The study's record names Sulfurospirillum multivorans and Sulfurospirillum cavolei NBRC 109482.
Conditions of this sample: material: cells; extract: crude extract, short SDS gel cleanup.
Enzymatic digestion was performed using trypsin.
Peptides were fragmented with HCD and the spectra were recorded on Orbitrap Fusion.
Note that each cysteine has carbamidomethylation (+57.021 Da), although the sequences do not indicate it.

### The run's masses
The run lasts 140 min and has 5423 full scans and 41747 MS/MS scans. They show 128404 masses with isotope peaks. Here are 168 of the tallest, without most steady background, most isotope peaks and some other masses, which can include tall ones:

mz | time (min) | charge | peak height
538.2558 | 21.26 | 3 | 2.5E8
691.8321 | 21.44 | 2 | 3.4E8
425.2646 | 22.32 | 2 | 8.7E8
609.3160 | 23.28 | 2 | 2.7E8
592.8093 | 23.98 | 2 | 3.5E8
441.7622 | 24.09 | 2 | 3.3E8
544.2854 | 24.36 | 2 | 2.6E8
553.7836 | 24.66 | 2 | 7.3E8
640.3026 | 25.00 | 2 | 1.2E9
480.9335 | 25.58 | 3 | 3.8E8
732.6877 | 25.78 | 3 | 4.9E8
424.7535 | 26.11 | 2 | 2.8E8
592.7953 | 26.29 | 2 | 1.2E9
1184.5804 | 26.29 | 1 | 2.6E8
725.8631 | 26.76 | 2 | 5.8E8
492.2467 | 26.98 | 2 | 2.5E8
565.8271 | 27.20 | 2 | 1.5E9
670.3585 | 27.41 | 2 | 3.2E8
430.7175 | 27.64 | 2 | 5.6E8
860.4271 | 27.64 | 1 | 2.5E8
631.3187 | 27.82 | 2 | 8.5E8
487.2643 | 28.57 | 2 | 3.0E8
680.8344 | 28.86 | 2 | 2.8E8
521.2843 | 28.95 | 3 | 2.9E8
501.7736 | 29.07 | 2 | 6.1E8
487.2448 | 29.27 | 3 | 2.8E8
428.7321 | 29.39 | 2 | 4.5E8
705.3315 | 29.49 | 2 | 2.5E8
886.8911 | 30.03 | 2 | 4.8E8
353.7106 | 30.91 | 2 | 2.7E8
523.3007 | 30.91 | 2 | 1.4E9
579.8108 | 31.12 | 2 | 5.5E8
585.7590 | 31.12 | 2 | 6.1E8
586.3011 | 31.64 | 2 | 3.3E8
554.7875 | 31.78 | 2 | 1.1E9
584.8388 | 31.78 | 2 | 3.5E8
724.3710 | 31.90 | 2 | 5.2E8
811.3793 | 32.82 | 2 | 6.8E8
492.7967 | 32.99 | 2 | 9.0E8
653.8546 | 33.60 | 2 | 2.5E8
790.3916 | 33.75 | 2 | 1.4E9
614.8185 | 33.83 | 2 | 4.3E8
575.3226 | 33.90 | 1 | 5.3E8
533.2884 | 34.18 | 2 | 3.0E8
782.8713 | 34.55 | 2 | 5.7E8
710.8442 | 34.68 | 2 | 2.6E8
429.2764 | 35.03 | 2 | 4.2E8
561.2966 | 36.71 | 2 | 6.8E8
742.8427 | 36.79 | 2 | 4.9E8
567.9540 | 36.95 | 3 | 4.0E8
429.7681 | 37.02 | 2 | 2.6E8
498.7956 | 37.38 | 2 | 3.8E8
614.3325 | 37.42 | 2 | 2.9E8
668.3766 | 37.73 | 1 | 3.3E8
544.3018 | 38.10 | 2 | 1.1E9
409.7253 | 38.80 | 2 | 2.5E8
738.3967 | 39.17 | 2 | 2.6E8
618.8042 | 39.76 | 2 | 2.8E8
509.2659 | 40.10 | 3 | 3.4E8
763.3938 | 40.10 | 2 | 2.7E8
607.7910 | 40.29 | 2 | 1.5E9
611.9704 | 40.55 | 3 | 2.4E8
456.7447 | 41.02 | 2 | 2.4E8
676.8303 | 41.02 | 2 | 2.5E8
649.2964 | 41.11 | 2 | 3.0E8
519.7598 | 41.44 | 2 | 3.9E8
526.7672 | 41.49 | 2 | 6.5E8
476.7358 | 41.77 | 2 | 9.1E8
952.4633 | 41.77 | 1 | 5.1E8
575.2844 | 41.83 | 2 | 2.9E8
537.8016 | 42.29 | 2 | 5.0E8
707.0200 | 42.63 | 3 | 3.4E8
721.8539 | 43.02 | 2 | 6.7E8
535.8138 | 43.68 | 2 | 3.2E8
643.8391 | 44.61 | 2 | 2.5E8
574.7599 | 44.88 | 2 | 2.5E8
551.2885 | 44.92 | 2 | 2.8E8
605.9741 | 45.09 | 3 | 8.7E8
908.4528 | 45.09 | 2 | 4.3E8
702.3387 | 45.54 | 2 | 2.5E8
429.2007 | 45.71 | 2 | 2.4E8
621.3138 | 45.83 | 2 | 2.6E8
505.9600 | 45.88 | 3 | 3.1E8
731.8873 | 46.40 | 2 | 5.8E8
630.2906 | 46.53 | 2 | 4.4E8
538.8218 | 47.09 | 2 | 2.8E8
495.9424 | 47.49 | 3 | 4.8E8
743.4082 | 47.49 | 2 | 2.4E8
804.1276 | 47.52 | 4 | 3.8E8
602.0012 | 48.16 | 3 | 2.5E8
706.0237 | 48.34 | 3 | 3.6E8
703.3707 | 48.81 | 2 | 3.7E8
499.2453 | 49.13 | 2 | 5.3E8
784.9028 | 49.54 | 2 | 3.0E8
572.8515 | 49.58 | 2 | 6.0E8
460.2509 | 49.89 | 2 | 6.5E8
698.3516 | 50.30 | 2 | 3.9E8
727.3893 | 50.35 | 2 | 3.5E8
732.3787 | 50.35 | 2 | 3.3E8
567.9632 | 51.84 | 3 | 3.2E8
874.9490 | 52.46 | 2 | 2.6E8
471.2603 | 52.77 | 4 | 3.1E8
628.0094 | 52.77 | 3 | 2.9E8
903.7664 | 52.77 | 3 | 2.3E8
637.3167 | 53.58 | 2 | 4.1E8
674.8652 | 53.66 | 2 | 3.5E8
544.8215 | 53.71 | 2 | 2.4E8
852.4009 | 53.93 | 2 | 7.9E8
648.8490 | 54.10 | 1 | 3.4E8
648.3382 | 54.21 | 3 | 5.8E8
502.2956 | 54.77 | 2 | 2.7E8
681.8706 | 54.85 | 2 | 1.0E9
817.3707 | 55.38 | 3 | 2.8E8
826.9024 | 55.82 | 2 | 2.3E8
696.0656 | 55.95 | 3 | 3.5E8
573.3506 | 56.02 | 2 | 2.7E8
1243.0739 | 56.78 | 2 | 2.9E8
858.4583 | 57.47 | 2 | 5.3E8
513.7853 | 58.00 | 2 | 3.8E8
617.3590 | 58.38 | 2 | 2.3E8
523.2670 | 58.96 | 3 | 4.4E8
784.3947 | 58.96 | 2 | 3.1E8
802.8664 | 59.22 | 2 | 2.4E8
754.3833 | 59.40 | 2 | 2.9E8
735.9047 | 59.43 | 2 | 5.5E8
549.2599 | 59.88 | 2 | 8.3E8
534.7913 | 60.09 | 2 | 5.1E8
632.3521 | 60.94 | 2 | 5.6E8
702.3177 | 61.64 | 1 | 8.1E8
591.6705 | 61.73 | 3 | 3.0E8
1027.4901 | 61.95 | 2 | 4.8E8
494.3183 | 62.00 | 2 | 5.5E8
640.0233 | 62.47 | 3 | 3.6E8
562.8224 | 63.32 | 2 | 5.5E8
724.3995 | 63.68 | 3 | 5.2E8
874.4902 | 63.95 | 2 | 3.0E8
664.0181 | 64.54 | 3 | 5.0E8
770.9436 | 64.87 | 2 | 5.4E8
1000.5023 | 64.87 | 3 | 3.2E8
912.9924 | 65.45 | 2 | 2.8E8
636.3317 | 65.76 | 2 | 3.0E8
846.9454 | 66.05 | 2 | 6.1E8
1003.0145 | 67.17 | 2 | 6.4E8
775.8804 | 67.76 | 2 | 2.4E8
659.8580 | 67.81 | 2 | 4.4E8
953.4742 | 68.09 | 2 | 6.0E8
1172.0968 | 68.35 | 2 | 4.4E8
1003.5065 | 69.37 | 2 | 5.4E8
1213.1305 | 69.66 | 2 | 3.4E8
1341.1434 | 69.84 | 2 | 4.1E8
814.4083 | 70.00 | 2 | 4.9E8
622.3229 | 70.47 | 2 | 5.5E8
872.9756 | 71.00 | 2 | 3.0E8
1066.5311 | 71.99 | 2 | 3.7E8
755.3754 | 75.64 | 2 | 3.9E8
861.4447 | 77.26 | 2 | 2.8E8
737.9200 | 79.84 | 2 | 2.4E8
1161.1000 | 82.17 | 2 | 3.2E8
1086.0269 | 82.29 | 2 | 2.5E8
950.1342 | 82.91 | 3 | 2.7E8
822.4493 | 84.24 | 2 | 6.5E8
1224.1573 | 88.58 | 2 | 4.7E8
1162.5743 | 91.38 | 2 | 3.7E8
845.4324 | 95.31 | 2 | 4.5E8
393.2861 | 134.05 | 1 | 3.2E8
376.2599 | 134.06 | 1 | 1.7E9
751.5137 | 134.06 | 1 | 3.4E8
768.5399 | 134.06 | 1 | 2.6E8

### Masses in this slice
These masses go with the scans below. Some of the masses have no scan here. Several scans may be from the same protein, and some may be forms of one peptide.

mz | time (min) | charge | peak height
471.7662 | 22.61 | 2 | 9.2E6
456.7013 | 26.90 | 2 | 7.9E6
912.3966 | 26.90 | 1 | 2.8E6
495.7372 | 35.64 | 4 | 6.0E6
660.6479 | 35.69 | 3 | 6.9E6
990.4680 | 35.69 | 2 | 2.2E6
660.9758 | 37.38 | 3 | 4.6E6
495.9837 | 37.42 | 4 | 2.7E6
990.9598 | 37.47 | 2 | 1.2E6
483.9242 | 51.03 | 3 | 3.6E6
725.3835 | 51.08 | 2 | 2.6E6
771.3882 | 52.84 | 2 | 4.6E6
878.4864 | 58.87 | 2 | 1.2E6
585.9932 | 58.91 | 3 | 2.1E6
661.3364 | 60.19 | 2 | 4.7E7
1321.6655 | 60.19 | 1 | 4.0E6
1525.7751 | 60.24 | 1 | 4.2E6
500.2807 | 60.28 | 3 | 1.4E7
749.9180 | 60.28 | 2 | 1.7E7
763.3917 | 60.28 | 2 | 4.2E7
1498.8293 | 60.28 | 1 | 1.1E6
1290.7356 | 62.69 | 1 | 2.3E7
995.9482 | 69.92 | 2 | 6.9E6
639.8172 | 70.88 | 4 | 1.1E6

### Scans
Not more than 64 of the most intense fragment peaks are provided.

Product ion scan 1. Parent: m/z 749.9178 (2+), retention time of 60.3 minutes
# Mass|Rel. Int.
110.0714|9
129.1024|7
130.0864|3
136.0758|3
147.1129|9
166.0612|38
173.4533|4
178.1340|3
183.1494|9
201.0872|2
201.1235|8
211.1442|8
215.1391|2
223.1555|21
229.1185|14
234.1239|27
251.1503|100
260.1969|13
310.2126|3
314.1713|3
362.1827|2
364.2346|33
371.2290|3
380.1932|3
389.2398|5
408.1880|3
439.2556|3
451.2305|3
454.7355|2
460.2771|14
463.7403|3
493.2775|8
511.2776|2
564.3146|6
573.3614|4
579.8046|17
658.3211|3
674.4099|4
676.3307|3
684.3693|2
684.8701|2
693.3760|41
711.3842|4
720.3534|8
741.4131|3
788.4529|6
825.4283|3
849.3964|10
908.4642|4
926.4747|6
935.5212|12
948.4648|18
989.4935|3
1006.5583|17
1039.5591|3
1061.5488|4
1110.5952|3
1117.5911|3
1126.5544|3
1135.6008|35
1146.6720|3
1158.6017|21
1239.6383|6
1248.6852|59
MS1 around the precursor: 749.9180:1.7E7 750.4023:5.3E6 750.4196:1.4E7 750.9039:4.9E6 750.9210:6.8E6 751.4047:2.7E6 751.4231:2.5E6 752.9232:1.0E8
Best candidate: IHLEAFNTIAELK [0.99]
Ions assigned: 110.0714: immonium H, 129.1024: y1-H2O, 130.0864: y1-NH3, 147.1129: y1, 201.0872: internal-EA, 215.1391: internal-TI, 223.1555: a2, 251.1503: b2, 260.1969: y2, 314.1713: internal-LEA, 362.1827: internal-HLE-H2O, 364.2346: b3, 371.2290: y3-H2O, 380.1932: internal-HLE, 389.2398: y3, 451.2305: internal-HLEA, 454.7355: b8-H2O^2+, 460.2771: y4, 463.7403: b8^2+, 493.2775: b4, 511.2776: b9-H2O^2+, 564.3146: b5, 573.3614: y5, 674.4099: y6, 684.3693: y12-H2O^2+, 684.8701: y12-H2O^2+ isotope, 693.3760: y12^2+, 711.3842: b6, 788.4529: y7, 825.4283: b7, 908.4642: b8-H2O, 926.4747: b8, 935.5212: y8, 1006.5583: y9, 1039.5591: b9, 1110.5952: b10, 1117.5911: y10-H2O, 1135.6008: y10, 1239.6383: b11, 1248.6852: y11
Apparently also in the isolation window: DLLPIVEGSDVNTK, charge 2, m/z 750.40; its peaks: 229.1185: b2, 439.2556: b4, 720.3534: y7, 849.3964: y8, 948.4648: y9, 1061.5488: y10, 1158.6017: y11

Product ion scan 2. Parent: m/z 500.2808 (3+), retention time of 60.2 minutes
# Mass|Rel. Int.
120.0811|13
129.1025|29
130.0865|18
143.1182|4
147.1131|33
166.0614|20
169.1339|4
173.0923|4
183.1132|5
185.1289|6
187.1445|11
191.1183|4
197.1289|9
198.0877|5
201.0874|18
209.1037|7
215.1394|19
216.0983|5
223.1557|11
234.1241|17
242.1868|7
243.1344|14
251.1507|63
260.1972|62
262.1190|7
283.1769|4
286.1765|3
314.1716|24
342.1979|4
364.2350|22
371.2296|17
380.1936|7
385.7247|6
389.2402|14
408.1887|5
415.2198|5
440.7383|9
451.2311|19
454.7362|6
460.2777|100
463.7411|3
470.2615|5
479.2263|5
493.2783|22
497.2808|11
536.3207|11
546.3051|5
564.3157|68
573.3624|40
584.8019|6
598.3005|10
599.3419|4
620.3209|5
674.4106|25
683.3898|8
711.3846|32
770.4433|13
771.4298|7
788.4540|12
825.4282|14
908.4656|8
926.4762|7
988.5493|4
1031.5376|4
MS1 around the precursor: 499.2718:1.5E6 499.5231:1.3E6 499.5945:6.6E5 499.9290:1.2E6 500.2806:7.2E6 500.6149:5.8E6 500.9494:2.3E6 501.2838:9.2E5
The same neutral mass as scan 1, at another charge and at about the same time. Recurring here: scan 1's b8^2+, y1, y2, y3, y4, y5, y6 and y7.
Best candidate: IHLEAFNTIAELK [0.99]
Ions assigned: 120.0811: immonium F, 129.1025: y1-H2O, 130.0865: y1-NH3, 147.1131: y1, 173.0923: internal-EA-CO, 185.1289: internal-IA, 187.1445: internal-TI-CO, 197.1289: internal-TI-H2O, 198.0877: internal-NT-H2O, 201.0874: internal-EA, 215.1394: internal-TI, 216.0983: internal-NT, 223.1557: a2, 234.1241: internal-FN-CO, 242.1868: y2-H2O, 243.1344: internal-LE, 251.1507: b2, 260.1972: y2, 262.1190: internal-FN, 286.1765: internal-TIA, 314.1716: internal-LEA, 364.2350: b3, 371.2296: y3-H2O, 380.1936: internal-HLE, 385.7247: y7-H2O^2+, 389.2402: y3, 415.2198: internal-TIAE, 451.2311: internal-HLEA, 454.7362: b8-H2O^2+, 460.2777: y4, 463.7411: b8^2+, 493.2783: b4, 536.3207: a5, 546.3051: b5-H2O, 564.3157: b5, 573.3624: y5, 620.3209: b11^2+, 674.4106: y6, 683.3898: a6, 711.3846: b6, 770.4433: y7-H2O, 771.4298: y7-NH3, 788.4540: y7, 825.4282: b7, 908.4656: b8-H2O, 926.4762: b8, 988.5493: y9-H2O

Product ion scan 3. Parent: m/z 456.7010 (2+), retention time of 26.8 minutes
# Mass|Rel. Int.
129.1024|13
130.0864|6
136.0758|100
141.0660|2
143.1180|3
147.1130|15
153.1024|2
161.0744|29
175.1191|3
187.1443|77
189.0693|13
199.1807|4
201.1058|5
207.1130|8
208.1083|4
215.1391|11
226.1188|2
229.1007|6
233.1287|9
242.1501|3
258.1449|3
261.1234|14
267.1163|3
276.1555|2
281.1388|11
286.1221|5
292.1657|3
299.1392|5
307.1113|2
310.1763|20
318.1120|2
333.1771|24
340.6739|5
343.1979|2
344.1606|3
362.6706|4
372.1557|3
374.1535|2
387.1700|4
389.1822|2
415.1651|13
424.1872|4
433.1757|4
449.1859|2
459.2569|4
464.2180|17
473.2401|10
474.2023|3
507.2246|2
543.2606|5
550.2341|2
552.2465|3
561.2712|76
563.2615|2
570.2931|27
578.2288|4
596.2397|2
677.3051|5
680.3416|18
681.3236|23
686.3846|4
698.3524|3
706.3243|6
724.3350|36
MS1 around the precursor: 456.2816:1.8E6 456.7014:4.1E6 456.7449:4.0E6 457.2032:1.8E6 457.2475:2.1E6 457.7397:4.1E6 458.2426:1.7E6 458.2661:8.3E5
Best candidate: GMYPMGEK [0.99]
Ions assigned: 129.1024: y1-H2O, 130.0864: y1-NH3, 136.0758: immonium Y, 147.1130: y1, 161.0744: a2, 189.0693: b2, 201.1058: internal-PM-CO, 229.1007: internal-PM, 233.1287: internal-YP-CO, 258.1449: y2-H2O, 261.1234: internal-YP, 276.1555: y2, 281.1388: y5^2+, 286.1221: internal-PMG, 318.1120: internal-MGE, 333.1771: y3, 362.6706: y6^2+, 415.1651: internal-PMGE, 449.1859: b4, 464.2180: y4, 543.2606: y5-H2O, 561.2712: y5, 706.3243: y6-H2O, 724.3350: y6

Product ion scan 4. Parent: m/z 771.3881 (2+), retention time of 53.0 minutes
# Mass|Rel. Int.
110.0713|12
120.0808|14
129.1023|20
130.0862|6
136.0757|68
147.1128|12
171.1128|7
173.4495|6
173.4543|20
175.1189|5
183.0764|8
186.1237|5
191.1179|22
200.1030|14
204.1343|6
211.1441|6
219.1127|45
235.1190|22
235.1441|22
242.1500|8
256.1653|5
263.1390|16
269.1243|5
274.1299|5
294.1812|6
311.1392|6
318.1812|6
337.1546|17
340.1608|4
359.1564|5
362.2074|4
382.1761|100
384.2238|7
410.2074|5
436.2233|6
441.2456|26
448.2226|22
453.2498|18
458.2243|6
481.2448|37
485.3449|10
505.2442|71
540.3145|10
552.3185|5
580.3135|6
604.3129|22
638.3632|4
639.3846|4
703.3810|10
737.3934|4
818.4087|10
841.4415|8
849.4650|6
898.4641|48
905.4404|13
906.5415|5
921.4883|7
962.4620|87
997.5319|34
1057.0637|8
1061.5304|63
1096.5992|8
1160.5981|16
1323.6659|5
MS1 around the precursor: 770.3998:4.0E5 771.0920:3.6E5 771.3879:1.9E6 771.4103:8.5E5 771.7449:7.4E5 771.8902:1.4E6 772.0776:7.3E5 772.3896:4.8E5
Best candidate: AFYVVGSDVVGPM(+15.99)GK [0.99]
Ions assigned: 120.0808: immonium F, 129.1023: y1-H2O, 130.0862: y1-NH3, 136.0757: immonium Y, 147.1128: y1, 186.1237: y2-H2O, 191.1179: a2, 204.1343: y2, 219.1127: b2, 235.1441: internal-YV-CO, 256.1653: internal-VVG, 263.1390: internal-YV, 311.1392: internal-FY, 359.1564: internal-VGSD, 362.2074: internal-YVV, 382.1761: b3, 384.2238: y4-CH4SO, 410.2074: internal-FYV, 441.2456: y5-CH4SO, 448.2226: y4, 453.2498: a4, 481.2448: b4, 505.2442: y5, 540.3145: y6-CH4SO, 552.3185: a5, 580.3135: b5, 604.3129: y6, 639.3846: y7-CH4SO, 703.3810: y7, 818.4087: y8, 841.4415: y9-CH4SO, 898.4641: y10-CH4SO, 905.4404: y9, 962.4620: y10, 997.5319: y11-CH4SO, 1061.5304: y11, 1096.5992: y12-CH4SO, 1160.5981: y12, 1323.6659: y13

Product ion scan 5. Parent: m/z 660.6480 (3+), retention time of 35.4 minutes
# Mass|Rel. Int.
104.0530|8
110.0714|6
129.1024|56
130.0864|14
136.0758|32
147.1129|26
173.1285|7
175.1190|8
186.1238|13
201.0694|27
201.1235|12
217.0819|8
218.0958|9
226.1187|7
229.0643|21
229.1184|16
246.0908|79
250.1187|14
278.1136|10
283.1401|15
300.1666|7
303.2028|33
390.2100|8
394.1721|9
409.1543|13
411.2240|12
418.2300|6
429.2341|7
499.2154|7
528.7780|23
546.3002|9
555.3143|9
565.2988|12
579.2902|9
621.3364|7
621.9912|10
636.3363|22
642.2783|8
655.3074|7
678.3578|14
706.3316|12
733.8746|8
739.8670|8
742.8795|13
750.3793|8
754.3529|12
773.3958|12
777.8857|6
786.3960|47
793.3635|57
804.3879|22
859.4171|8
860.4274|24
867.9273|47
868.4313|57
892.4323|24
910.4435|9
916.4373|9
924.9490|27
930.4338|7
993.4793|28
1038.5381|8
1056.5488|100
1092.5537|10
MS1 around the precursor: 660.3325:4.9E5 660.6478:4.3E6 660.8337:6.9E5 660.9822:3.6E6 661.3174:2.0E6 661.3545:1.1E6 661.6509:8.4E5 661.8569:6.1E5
Best candidate: MNYSENGKPVSHAFDGVK [0.99]
Ions assigned: 104.0530: immonium M, 110.0714: immonium H, 129.1024: y1-H2O, 130.0864: y1-NH3, 136.0758: immonium Y, 147.1129: y1, 186.1238: internal-GK, 217.0819: internal-SE, 218.0958: a2, 229.0643: b2-NH3, 246.0908: b2, 250.1187: internal-NY-CO, 278.1136: internal-NY, 300.1666: internal-NGK, 303.2028: y3, 409.1543: b3, 418.2300: y4, 528.7780: y10^2+, 565.2988: y5, 621.3364: y12^2+, 636.3363: y6, 678.3578: y13^2+, 733.8746: y14-H2O^2+, 742.8795: y14^2+, 773.3958: y7, 777.8857: y15-NH3^2+, 786.3960: y15^2+, 859.4171: y16-NH3^2+, 860.4274: y8, 867.9273: y16^2+, 868.4313: y16^2+ isotope, 916.4373: y17-NH3^2+, 924.9490: y17^2+, 1038.5381: y10-H2O, 1056.5488: y10

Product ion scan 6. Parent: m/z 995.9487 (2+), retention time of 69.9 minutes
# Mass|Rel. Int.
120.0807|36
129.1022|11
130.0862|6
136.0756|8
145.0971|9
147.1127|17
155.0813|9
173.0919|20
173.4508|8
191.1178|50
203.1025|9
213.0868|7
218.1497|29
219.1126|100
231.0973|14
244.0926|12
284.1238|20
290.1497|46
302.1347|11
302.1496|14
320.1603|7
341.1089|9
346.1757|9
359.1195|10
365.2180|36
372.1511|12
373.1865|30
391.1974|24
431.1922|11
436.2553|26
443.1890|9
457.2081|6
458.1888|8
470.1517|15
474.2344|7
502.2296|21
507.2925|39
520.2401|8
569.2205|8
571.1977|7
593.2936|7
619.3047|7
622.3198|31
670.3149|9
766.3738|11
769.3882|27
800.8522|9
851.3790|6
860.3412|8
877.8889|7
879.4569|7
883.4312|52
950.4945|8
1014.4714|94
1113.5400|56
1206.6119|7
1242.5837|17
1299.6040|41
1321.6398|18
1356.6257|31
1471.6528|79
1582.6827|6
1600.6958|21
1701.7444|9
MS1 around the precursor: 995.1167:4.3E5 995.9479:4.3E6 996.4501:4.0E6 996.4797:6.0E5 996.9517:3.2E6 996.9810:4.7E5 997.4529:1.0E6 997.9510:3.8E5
Best candidate: AFATEN(+0.98)GGEVMNFDAAFAK [0.99]
Ions assigned: 120.0807: immonium F, 129.1022: y1-H2O, 130.0862: y1-NH3, 145.0971: internal-AT-CO, 147.1127: y1, 155.0813: internal-AT-H2O, 173.0919: internal-AT, 191.1178: a2, 203.1025: internal-TE-CO, 213.0868: internal-TE-H2O, 218.1497: y2, 219.1126: b2, 231.0973: internal-TE, 244.0926: internal-GGE, 284.1238: internal-ATE-H2O, 290.1497: b3, 302.1347: internal-ATE, 302.1496: internal-FAT-H2O, 320.1603: internal-FAT, 359.1195: internal-EN(+0.98)GG, 365.2180: y3, 373.1865: b4-H2O, 391.1974: b4, 436.2553: y4, 502.2296: b5-H2O, 507.2925: y5, 520.2401: b5, 622.3198: y6, 769.3882: y7, 800.8522: y15^2+, 851.3790: y16^2+, 860.3412: b9-H2O, 877.8889: y17-H2O^2+, 883.4312: y8, 1014.4714: y9, 1113.5400: y10, 1242.5837: y11, 1299.6040: y12, 1356.6257: y13, 1471.6528: y14, 1582.6827: y15-H2O, 1600.6958: y15, 1701.7444: y16

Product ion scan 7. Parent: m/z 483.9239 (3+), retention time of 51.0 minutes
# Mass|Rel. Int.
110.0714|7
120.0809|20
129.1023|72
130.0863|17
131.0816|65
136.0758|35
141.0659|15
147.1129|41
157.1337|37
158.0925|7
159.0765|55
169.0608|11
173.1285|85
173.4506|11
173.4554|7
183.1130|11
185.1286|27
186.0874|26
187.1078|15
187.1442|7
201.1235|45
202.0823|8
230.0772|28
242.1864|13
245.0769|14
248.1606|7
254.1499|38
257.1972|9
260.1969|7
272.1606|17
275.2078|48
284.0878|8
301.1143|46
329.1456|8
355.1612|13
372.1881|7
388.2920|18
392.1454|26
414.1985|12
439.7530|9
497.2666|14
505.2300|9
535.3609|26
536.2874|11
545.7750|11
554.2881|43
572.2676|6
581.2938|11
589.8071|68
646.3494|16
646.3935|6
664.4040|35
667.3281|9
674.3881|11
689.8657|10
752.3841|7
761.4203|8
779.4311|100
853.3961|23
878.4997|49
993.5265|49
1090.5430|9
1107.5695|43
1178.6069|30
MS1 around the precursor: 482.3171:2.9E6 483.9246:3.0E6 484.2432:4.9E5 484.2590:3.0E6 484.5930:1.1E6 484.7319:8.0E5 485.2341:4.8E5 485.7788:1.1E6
Best candidate: ASLANDVDEFIKK [0.99]
Ions assigned: 120.0809: immonium F, 129.1023: y1-H2O, 130.0863: y1-NH3, 131.0816: a2, 141.0659: b2-H2O, 147.1129: y1, 157.1337: internal-LA-CO, 158.0925: internal-AN-CO, 159.0765: b2, 173.1285: internal-SL-CO, 183.1130: internal-SL-H2O, 185.1286: internal-LA, 186.0874: internal-AN, 201.1235: internal-SL, 202.0823: internal-ND-CO, 230.0772: internal-ND, 242.1864: internal-IK, 245.0769: internal-DE, 254.1499: b3-H2O, 257.1972: y2-H2O, 272.1606: b3, 275.2078: y2, 301.1143: internal-AND, 329.1456: internal-NDV, 388.2920: y3, 392.1454: internal-DEF, 414.1985: internal-LAND, 439.7530: y7^2+, 497.2666: y8^2+, 505.2300: internal-DEFI, 535.3609: y4, 545.7750: y9-NH3^2+, 554.2881: y9^2+, 572.2676: b6, 581.2938: y10-NH3^2+, 589.8071: y10^2+, 646.3494: y11^2+, 646.3935: y5-H2O, 664.4040: y5, 689.8657: y12^2+, 761.4203: y6-H2O, 779.4311: y6, 878.4997: y7, 993.5265: y8, 1090.5430: y9-NH3, 1107.5695: y9, 1178.6069: y10

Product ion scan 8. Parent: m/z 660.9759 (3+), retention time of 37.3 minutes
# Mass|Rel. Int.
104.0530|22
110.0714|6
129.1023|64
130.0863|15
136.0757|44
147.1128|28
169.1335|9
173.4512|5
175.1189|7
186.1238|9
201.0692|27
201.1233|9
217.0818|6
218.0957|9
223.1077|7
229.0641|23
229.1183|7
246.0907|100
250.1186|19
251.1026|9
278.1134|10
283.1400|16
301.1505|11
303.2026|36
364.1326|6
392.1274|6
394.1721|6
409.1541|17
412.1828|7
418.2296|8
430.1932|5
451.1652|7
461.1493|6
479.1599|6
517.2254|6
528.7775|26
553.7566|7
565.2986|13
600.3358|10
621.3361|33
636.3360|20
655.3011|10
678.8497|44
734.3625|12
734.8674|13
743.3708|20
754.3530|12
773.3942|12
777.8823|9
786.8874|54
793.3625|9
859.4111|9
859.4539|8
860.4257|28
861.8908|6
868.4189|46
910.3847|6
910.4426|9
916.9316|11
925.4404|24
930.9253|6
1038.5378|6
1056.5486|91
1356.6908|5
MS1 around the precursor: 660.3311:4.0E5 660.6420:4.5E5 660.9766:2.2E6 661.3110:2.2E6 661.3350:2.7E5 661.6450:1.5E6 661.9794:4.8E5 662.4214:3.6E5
Compared with scan 5, this peptide measures about 0.98 Da heavier. Recurring here: scan 5's y4, y5, y6, y7, y8, y10, y10^2+ and y12^2+. Moved by the same mass, divided by the ion's charge: scan 5's y13^2+ to 678.8497, y14^2+ to 743.3708, y15^2+ to 786.8874, y16^2+ to 868.4189, y17^2+ to 925.4404.
Best candidate: MNYSEN(+0.98)GKPVSHAFDGVK [0.99]
Ions assigned: 104.0530: immonium M, 110.0714: immonium H, 129.1023: y1-H2O, 130.0863: y1-NH3, 136.0757: immonium Y, 147.1128: y1, 186.1238: internal-GK, 217.0818: internal-SE, 218.0957: a2, 223.1077: internal-YS-CO, 229.0641: b2-NH3, 246.0907: b2, 250.1186: internal-NY-CO, 251.1026: internal-YS, 278.1134: internal-NY, 301.1505: internal-N(+0.98)GK, 303.2026: y3, 392.1274: b3-NH3, 409.1541: b3, 418.2296: y4, 430.1932: internal-EN(+0.98)GK, 479.1599: b4-NH3, 528.7775: y10^2+, 565.2986: y5, 621.3361: y12^2+, 636.3360: y6, 655.3011: parent-NH3^3+, 678.8497: y13^2+, 734.3625: y14-H2O^2+, 734.8674: y14-H2O^2+ isotope, 743.3708: y14^2+, 773.3942: y7, 777.8823: y15-H2O^2+, 786.8874: y15^2+, 859.4111: y16-H2O^2+, 860.4257: y8, 868.4189: y16^2+, 916.9316: y17-NH3^2+, 925.4404: y17^2+, 1038.5378: y10-H2O, 1056.5486: y10, 1356.6908: y13

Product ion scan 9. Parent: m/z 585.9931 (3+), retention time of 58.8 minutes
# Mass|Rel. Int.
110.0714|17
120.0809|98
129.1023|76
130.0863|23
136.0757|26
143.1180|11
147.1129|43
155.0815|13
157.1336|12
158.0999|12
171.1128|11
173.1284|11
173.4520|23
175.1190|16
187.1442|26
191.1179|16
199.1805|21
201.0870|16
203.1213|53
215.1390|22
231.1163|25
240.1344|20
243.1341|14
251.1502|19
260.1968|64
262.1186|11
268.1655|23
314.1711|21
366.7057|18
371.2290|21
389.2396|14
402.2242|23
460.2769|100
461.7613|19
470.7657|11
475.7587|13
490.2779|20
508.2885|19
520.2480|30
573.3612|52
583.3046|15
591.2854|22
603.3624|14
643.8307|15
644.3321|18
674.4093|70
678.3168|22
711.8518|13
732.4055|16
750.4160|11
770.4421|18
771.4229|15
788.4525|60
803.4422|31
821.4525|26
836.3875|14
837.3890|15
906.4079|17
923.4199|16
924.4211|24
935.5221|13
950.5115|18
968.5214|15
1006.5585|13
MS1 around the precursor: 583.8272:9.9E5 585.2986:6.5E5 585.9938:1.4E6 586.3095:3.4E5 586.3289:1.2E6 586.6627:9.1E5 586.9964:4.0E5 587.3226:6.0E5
Compared with scan 1, this peptide measures about 257.14 Da heavier. The peaks in common include scan 1's y2, y3, y4, y5, y6, y7, y8 and y9. Moved by the same mass: that scan's b2 to 508.2885 (b4 here), b4 to 750.4160 (b6 here), b5 to 821.4525 (b7 here), b6 to 968.5214 (b8 here).
Best candidate: EKIHLEAFNTIAELK [0.99]
Ions assigned: 110.0714: immonium H, 120.0809: immonium F, 129.1023: y1-H2O, 130.0863: y1-NH3, 147.1129: y1, 187.1442: internal-TI-CO, 201.0870: internal-EA, 215.1390: internal-TI, 240.1344: b2-H2O, 243.1341: internal-LE, 251.1502: internal-IH, 260.1968: y2, 262.1186: internal-FN, 314.1711: internal-LEA, 366.7057: b6-H2O^2+, 371.2290: b3, 389.2396: y3, 402.2242: b7-H2O^2+, 460.2769: y4, 475.7587: b8-H2O^2+, 490.2779: b4-H2O, 508.2885: b4, 573.3612: y5, 583.3046: b10-H2O^2+, 603.3624: b5-H2O, 674.4093: y6, 732.4055: b6-H2O, 750.4160: b6, 770.4421: y7-H2O, 771.4229: y7-NH3, 788.4525: y7, 803.4422: b7-H2O, 821.4525: b7, 935.5221: y8, 950.5115: b8-H2O, 968.5214: b8, 1006.5585: y9
Apparently also in the isolation window: MVFAPGLLSGTSASNSGR, charge 3, m/z 584.63; its peaks: 175.1190: y1, 231.1163: b2, 520.2480: y5, 591.2854: y6, 678.3168: y7, 836.3875: y9, 923.4199: y10

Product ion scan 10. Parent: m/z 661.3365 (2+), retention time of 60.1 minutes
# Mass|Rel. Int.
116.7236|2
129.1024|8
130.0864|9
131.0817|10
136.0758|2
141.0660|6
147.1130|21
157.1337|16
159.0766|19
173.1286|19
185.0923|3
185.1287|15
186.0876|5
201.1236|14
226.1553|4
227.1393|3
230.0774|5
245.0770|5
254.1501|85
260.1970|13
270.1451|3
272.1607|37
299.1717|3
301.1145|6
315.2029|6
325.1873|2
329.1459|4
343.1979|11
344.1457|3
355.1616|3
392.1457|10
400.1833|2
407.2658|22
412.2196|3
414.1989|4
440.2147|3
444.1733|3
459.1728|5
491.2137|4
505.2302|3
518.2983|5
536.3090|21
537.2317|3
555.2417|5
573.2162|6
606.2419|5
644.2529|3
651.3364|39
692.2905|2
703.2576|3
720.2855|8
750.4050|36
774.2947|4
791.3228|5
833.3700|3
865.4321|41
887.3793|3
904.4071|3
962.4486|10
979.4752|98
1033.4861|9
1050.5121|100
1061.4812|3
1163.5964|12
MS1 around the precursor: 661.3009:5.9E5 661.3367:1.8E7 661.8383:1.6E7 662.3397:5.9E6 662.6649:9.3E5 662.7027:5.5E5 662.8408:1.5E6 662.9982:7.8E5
Compared with scan 7, the neutral mass is about 128.09 Da lighter. The peaks in common include that scan's b2, b3 and y1. Shifted by that mass: that scan's y3 to 260.1970 (y2 here), y4 to 407.2658 (y3 here), y5 to 536.3090 (y4 here), y6 to 651.3364 (y5 here), y7 to 750.4050 (y6 here).
Best candidate: ASLANDVDEFIK [0.99]
Ions assigned: 129.1024: y1-H2O, 130.0864: y1-NH3, 131.0817: a2, 141.0660: b2-H2O, 147.1130: y1, 157.1337: internal-LA-CO, 159.0766: b2, 173.1286: internal-SL-CO, 185.1287: internal-LA, 186.0876: internal-AN, 201.1236: internal-SL, 230.0774: internal-ND, 245.0770: internal-DE, 254.1501: b3-H2O, 260.1970: y2, 272.1607: b3, 299.1717: internal-LAN, 301.1145: internal-AND, 315.2029: a4, 325.1873: b4-H2O, 329.1459: internal-NDV, 343.1979: b4, 344.1457: internal-VDE, 392.1457: internal-DEF, 400.1833: internal-ANDV, 407.2658: y3, 414.1989: internal-LAND, 440.2147: b5-NH3, 444.1733: internal-NDVD, 459.1728: internal-DVDE, 491.2137: internal-VDEF, 505.2302: internal-DEFI, 518.2983: y4-H2O, 536.3090: y4, 555.2417: b6-NH3, 651.3364: y5, 750.4050: y6, 865.4321: y7, 962.4486: y8-NH3, 979.4752: y8, 1033.4861: y9-NH3, 1050.5121: y9, 1163.5964: y10

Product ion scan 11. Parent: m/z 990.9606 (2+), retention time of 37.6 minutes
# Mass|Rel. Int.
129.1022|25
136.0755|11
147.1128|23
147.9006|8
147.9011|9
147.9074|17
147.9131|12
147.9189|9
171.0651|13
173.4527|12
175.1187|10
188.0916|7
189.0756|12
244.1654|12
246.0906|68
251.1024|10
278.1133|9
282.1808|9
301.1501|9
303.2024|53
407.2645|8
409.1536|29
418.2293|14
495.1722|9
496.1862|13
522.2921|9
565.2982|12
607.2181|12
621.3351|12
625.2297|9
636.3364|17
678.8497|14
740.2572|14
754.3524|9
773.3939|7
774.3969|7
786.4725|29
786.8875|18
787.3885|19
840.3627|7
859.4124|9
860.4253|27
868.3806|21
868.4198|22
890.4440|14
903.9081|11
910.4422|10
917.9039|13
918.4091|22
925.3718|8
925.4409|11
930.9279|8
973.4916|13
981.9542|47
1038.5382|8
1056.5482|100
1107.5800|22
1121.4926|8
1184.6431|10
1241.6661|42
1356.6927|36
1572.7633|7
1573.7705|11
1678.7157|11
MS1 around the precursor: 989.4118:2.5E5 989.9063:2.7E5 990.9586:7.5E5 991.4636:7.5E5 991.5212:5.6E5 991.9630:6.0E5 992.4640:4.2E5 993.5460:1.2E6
Same neutral mass as scan 8, at another charge and at about the same time. Shared peaks include scan 8's y8, y10, y12^2+, y13, y13^2+, y15^2+, y16^2+ and y17^2+.
Best candidate: MNYSEN(+0.98)GKPVSHAFDGVK [0.99]
Ions assigned: 129.1022: y1-H2O, 136.0755: immonium Y, 147.1128: y1, 246.0906: b2, 251.1024: internal-YS, 278.1133: internal-NY, 301.1501: internal-N(+0.98)GK, 303.2024: y3, 409.1536: b3, 418.2293: y4, 495.1722: internal-YSEN(+0.98), 496.1862: b4, 565.2982: y5, 607.2181: b5-H2O, 621.3351: y12^2+, 625.2297: b5, 636.3364: y6, 678.8497: y13^2+, 740.2572: b6, 773.3939: y7, 786.8875: y15^2+, 787.3885: y15^2+ isotope, 859.4124: y16-H2O^2+, 860.4253: y8, 868.3806: b16^2+, 868.4198: y16^2+, 917.9039: b17^2+, 918.4091: b17^2+ isotope, 925.3718: b8, 925.4409: y17^2+, 981.9542: parent-H2O^2+, 1038.5382: y10-H2O, 1056.5482: y10, 1121.4926: b10, 1184.6431: y11, 1241.6661: y12, 1356.6927: y13, 1572.7633: y15, 1573.7705: y15 isotope, 1678.7157: b15

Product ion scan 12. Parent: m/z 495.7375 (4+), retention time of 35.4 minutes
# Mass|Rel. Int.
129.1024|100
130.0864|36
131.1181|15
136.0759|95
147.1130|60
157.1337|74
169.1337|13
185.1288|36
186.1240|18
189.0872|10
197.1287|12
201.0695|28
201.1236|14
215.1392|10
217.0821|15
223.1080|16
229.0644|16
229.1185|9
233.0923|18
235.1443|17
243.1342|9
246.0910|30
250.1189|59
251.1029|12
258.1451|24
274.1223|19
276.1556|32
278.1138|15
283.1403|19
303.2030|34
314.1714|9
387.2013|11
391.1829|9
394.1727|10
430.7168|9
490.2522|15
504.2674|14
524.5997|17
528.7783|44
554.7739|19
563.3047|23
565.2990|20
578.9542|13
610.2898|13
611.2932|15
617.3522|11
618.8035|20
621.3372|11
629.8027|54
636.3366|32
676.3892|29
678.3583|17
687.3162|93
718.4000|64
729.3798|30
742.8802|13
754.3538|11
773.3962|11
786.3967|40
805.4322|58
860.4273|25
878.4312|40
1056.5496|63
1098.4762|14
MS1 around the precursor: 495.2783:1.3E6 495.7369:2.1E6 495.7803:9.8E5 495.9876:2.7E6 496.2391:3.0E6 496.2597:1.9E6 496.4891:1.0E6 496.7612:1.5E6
The same neutral mass as scan 5, in a different charge state and at about the same time. Recurring here: that scan's y7, y8, y10, y10^2+, y12^2+, y13^2+, y14^2+ and y15^2+.
Best candidate: MNYSENGKPVSHAFDGVK [0.99]
Ions assigned: 129.1024: y1-H2O, 130.0864: y1-NH3, 136.0759: immonium Y, 147.1130: y1, 229.0644: b2-NH3, 246.0910: b2, 303.2030: y3, 387.2013: y7^2+, 430.7168: y8^2+, 524.5997: y15^3+, 528.7783: y10^2+, 565.2990: y5, 578.9542: y16^3+, 621.3372: y12^2+, 636.3366: y6, 678.3583: y13^2+, 742.8802: y14^2+, 773.3962: y7, 786.3967: y15^2+, 860.4273: y8, 1056.5496: y10

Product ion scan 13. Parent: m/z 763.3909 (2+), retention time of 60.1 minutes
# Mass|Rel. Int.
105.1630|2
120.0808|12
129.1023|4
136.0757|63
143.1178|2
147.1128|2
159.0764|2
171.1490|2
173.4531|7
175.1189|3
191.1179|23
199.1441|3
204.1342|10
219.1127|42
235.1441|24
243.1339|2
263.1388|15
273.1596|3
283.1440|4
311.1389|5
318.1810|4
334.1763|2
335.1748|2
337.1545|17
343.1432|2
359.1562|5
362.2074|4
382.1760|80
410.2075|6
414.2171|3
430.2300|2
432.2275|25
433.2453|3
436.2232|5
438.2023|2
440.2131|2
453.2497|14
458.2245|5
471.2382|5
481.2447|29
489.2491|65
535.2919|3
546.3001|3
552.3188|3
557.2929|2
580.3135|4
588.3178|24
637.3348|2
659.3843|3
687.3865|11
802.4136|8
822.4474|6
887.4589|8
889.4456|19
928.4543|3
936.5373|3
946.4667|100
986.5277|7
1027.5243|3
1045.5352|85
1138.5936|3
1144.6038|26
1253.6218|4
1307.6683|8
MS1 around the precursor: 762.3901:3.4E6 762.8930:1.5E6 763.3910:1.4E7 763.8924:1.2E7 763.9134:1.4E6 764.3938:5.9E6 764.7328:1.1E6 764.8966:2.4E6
Relative to scan 4, the neutral mass is about 15.99 Da lighter. The peaks in common include that scan's b2, b3, b4, b5, y1 and y2. Moved by the same mass: that scan's y4 to 432.2275, y5 to 489.2491, y6 to 588.3178, y7 to 687.3865, y8 to 802.4136.
Best candidate: AFYVVGSDVVGPMGK [0.99]
Ions assigned: 120.0808: immonium F, 129.1023: y1-H2O, 136.0757: immonium Y, 147.1128: y1, 171.1490: internal-VV-CO, 191.1179: a2, 199.1441: internal-VV, 204.1342: y2, 219.1127: b2, 235.1441: internal-YV-CO, 263.1388: internal-YV, 283.1440: internal-FY-CO, 311.1389: internal-FY, 335.1748: y3, 343.1432: internal-GPMG, 359.1562: internal-VGSD, 362.2074: internal-YVV, 382.1760: b3, 410.2075: internal-FYV, 414.2171: y4-H2O, 432.2275: y4, 436.2232: y9-H2O^2+, 453.2497: a4, 481.2447: b4, 489.2491: y5, 552.3188: a5, 580.3135: b5, 588.3178: y6, 637.3348: b6, 687.3865: y7, 802.4136: y8, 889.4456: y9, 928.4543: y10-H2O, 946.4667: y10, 1027.5243: y11-H2O, 1045.5352: y11, 1144.6038: y12, 1307.6683: y13

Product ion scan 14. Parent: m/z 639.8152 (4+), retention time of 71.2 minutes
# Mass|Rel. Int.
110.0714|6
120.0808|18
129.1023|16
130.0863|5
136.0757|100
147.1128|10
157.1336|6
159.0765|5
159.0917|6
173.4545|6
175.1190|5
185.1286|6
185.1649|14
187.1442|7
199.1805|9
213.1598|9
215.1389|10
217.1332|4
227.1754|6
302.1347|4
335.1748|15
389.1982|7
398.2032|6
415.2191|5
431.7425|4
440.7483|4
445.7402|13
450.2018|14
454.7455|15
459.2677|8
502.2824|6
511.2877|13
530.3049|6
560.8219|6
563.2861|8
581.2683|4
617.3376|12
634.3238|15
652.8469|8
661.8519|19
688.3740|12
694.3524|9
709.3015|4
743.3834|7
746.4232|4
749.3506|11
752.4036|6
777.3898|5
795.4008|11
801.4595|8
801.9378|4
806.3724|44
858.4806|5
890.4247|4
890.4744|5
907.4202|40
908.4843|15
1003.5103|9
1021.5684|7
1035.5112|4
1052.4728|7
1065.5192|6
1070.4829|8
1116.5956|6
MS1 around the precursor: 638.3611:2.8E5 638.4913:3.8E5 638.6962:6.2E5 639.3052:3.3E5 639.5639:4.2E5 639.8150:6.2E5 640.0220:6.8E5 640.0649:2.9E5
Best candidate: HKDAELTILVSDYYTGDAIDGMK isolated at M+1 [0.99]
Ions assigned: 110.0714: immonium H, 129.1023: y1-H2O, 130.0863: y1-NH3, 136.0757: immonium Y, 147.1128: y1, 157.1336: internal-AI-CO, 159.0765: internal-TG, 185.1286: internal-AI, 185.1649: internal-LV-CO, 187.1442: internal-LT-CO, 199.1805: internal-IL-CO, 213.1598: internal-LV, 215.1389: internal-LT, 227.1754: internal-IL, 302.1347: internal-VSD, 335.1748: y3, 389.1982: b7-H2O^2+, 398.2032: b7^2+, 415.2191: internal-AELT, 445.7402: b8-H2O^2+, 450.2018: y4, 454.7455: b8^2+, 502.2824: b9-H2O^2+, 511.2877: b9^2+, 560.8219: b10^2+, 563.2861: y5, 581.2683: b5, 634.3238: y6, 652.8469: b12-H2O^2+, 661.8519: b12^2+, 694.3524: b6, 709.3015: y13-H2O^2+, 743.3834: b13^2+, 749.3506: y7, 777.3898: b7-H2O, 795.4008: b7, 806.3724: y8, 890.4744: b8-H2O, 907.4202: y9, 908.4843: b8, 1021.5684: b9, 1052.4728: y10-H2O, 1070.4829: y10

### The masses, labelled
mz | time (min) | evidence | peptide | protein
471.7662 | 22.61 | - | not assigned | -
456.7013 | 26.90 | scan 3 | GMYPMGEK | NosL family protein (A0AA86ARI7)
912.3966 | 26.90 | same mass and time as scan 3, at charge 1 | GMYPMGEK | NosL family protein (A0AA86ARI7)
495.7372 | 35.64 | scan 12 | MNYSENGKPVSHAFDGVK | NosL family protein (A0AA86ARI7)
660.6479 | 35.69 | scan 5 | MNYSENGKPVSHAFDGVK | NosL family protein (A0AA86ARI7)
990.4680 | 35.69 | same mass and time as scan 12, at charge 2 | MNYSENGKPVSHAFDGVK | NosL family protein (A0AA86ARI7)
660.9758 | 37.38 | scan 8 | MNYSEN(+0.98)GKPVSHAFDGVK | NosL family protein (A0AA86ARI7)
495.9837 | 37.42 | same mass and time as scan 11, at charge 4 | MNYSEN(+0.98)GKPVSHAFDGVK | NosL family protein (A0AA86ARI7)
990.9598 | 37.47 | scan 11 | MNYSEN(+0.98)GKPVSHAFDGVK | NosL family protein (A0AA86ARI7)
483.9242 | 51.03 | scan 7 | ASLANDVDEFIKK | NosL family protein (A0AA86ARI7)
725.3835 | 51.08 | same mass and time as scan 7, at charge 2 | ASLANDVDEFIKK | NosL family protein (A0AA86ARI7)
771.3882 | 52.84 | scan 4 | AFYVVGSDVVGPM(+15.99)GK | NosL family protein (A0AA86ARI7)
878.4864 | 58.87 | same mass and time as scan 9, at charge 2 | EKIHLEAFNTIAELK | NosL family protein (A0AA86ARI7)
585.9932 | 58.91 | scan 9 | EKIHLEAFNTIAELK | NosL family protein (A0AA86ARI7)
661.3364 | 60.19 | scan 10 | ASLANDVDEFIK | NosL family protein (A0AA86ARI7)
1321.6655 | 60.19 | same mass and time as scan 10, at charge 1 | ASLANDVDEFIK | NosL family protein (A0AA86ARI7)
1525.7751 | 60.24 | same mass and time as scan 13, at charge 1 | AFYVVGSDVVGPMGK | NosL family protein (A0AA86ARI7)
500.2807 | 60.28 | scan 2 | IHLEAFNTIAELK | NosL family protein (A0AA86ARI7)
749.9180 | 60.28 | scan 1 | IHLEAFNTIAELK | NosL family protein (A0AA86ARI7)
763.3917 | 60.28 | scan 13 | AFYVVGSDVVGPMGK | NosL family protein (A0AA86ARI7)
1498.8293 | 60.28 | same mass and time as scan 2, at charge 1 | IHLEAFNTIAELK | NosL family protein (A0AA86ARI7)
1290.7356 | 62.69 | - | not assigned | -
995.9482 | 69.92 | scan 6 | AFATEN(+0.98)GGEVMNFDAAFAK | NosL family protein (A0AA86ARI7)
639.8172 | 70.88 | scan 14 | HKDAELTILVSDYYTGDAIDGMK isolated at M+1 | NosL family protein (A0AA86ARI7)

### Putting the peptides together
- Scans 1, 2, 3, 4, 5, 6, 7, 8, 9, 10, 11, 12, 13 and 14: 9 peptides of NosL family protein (SMUL_3232, A0AA86ARI7). These scans cover residues 109-127, 130-142, 146-153, 162-176, 240-257 and 275-312 of its 351 residues.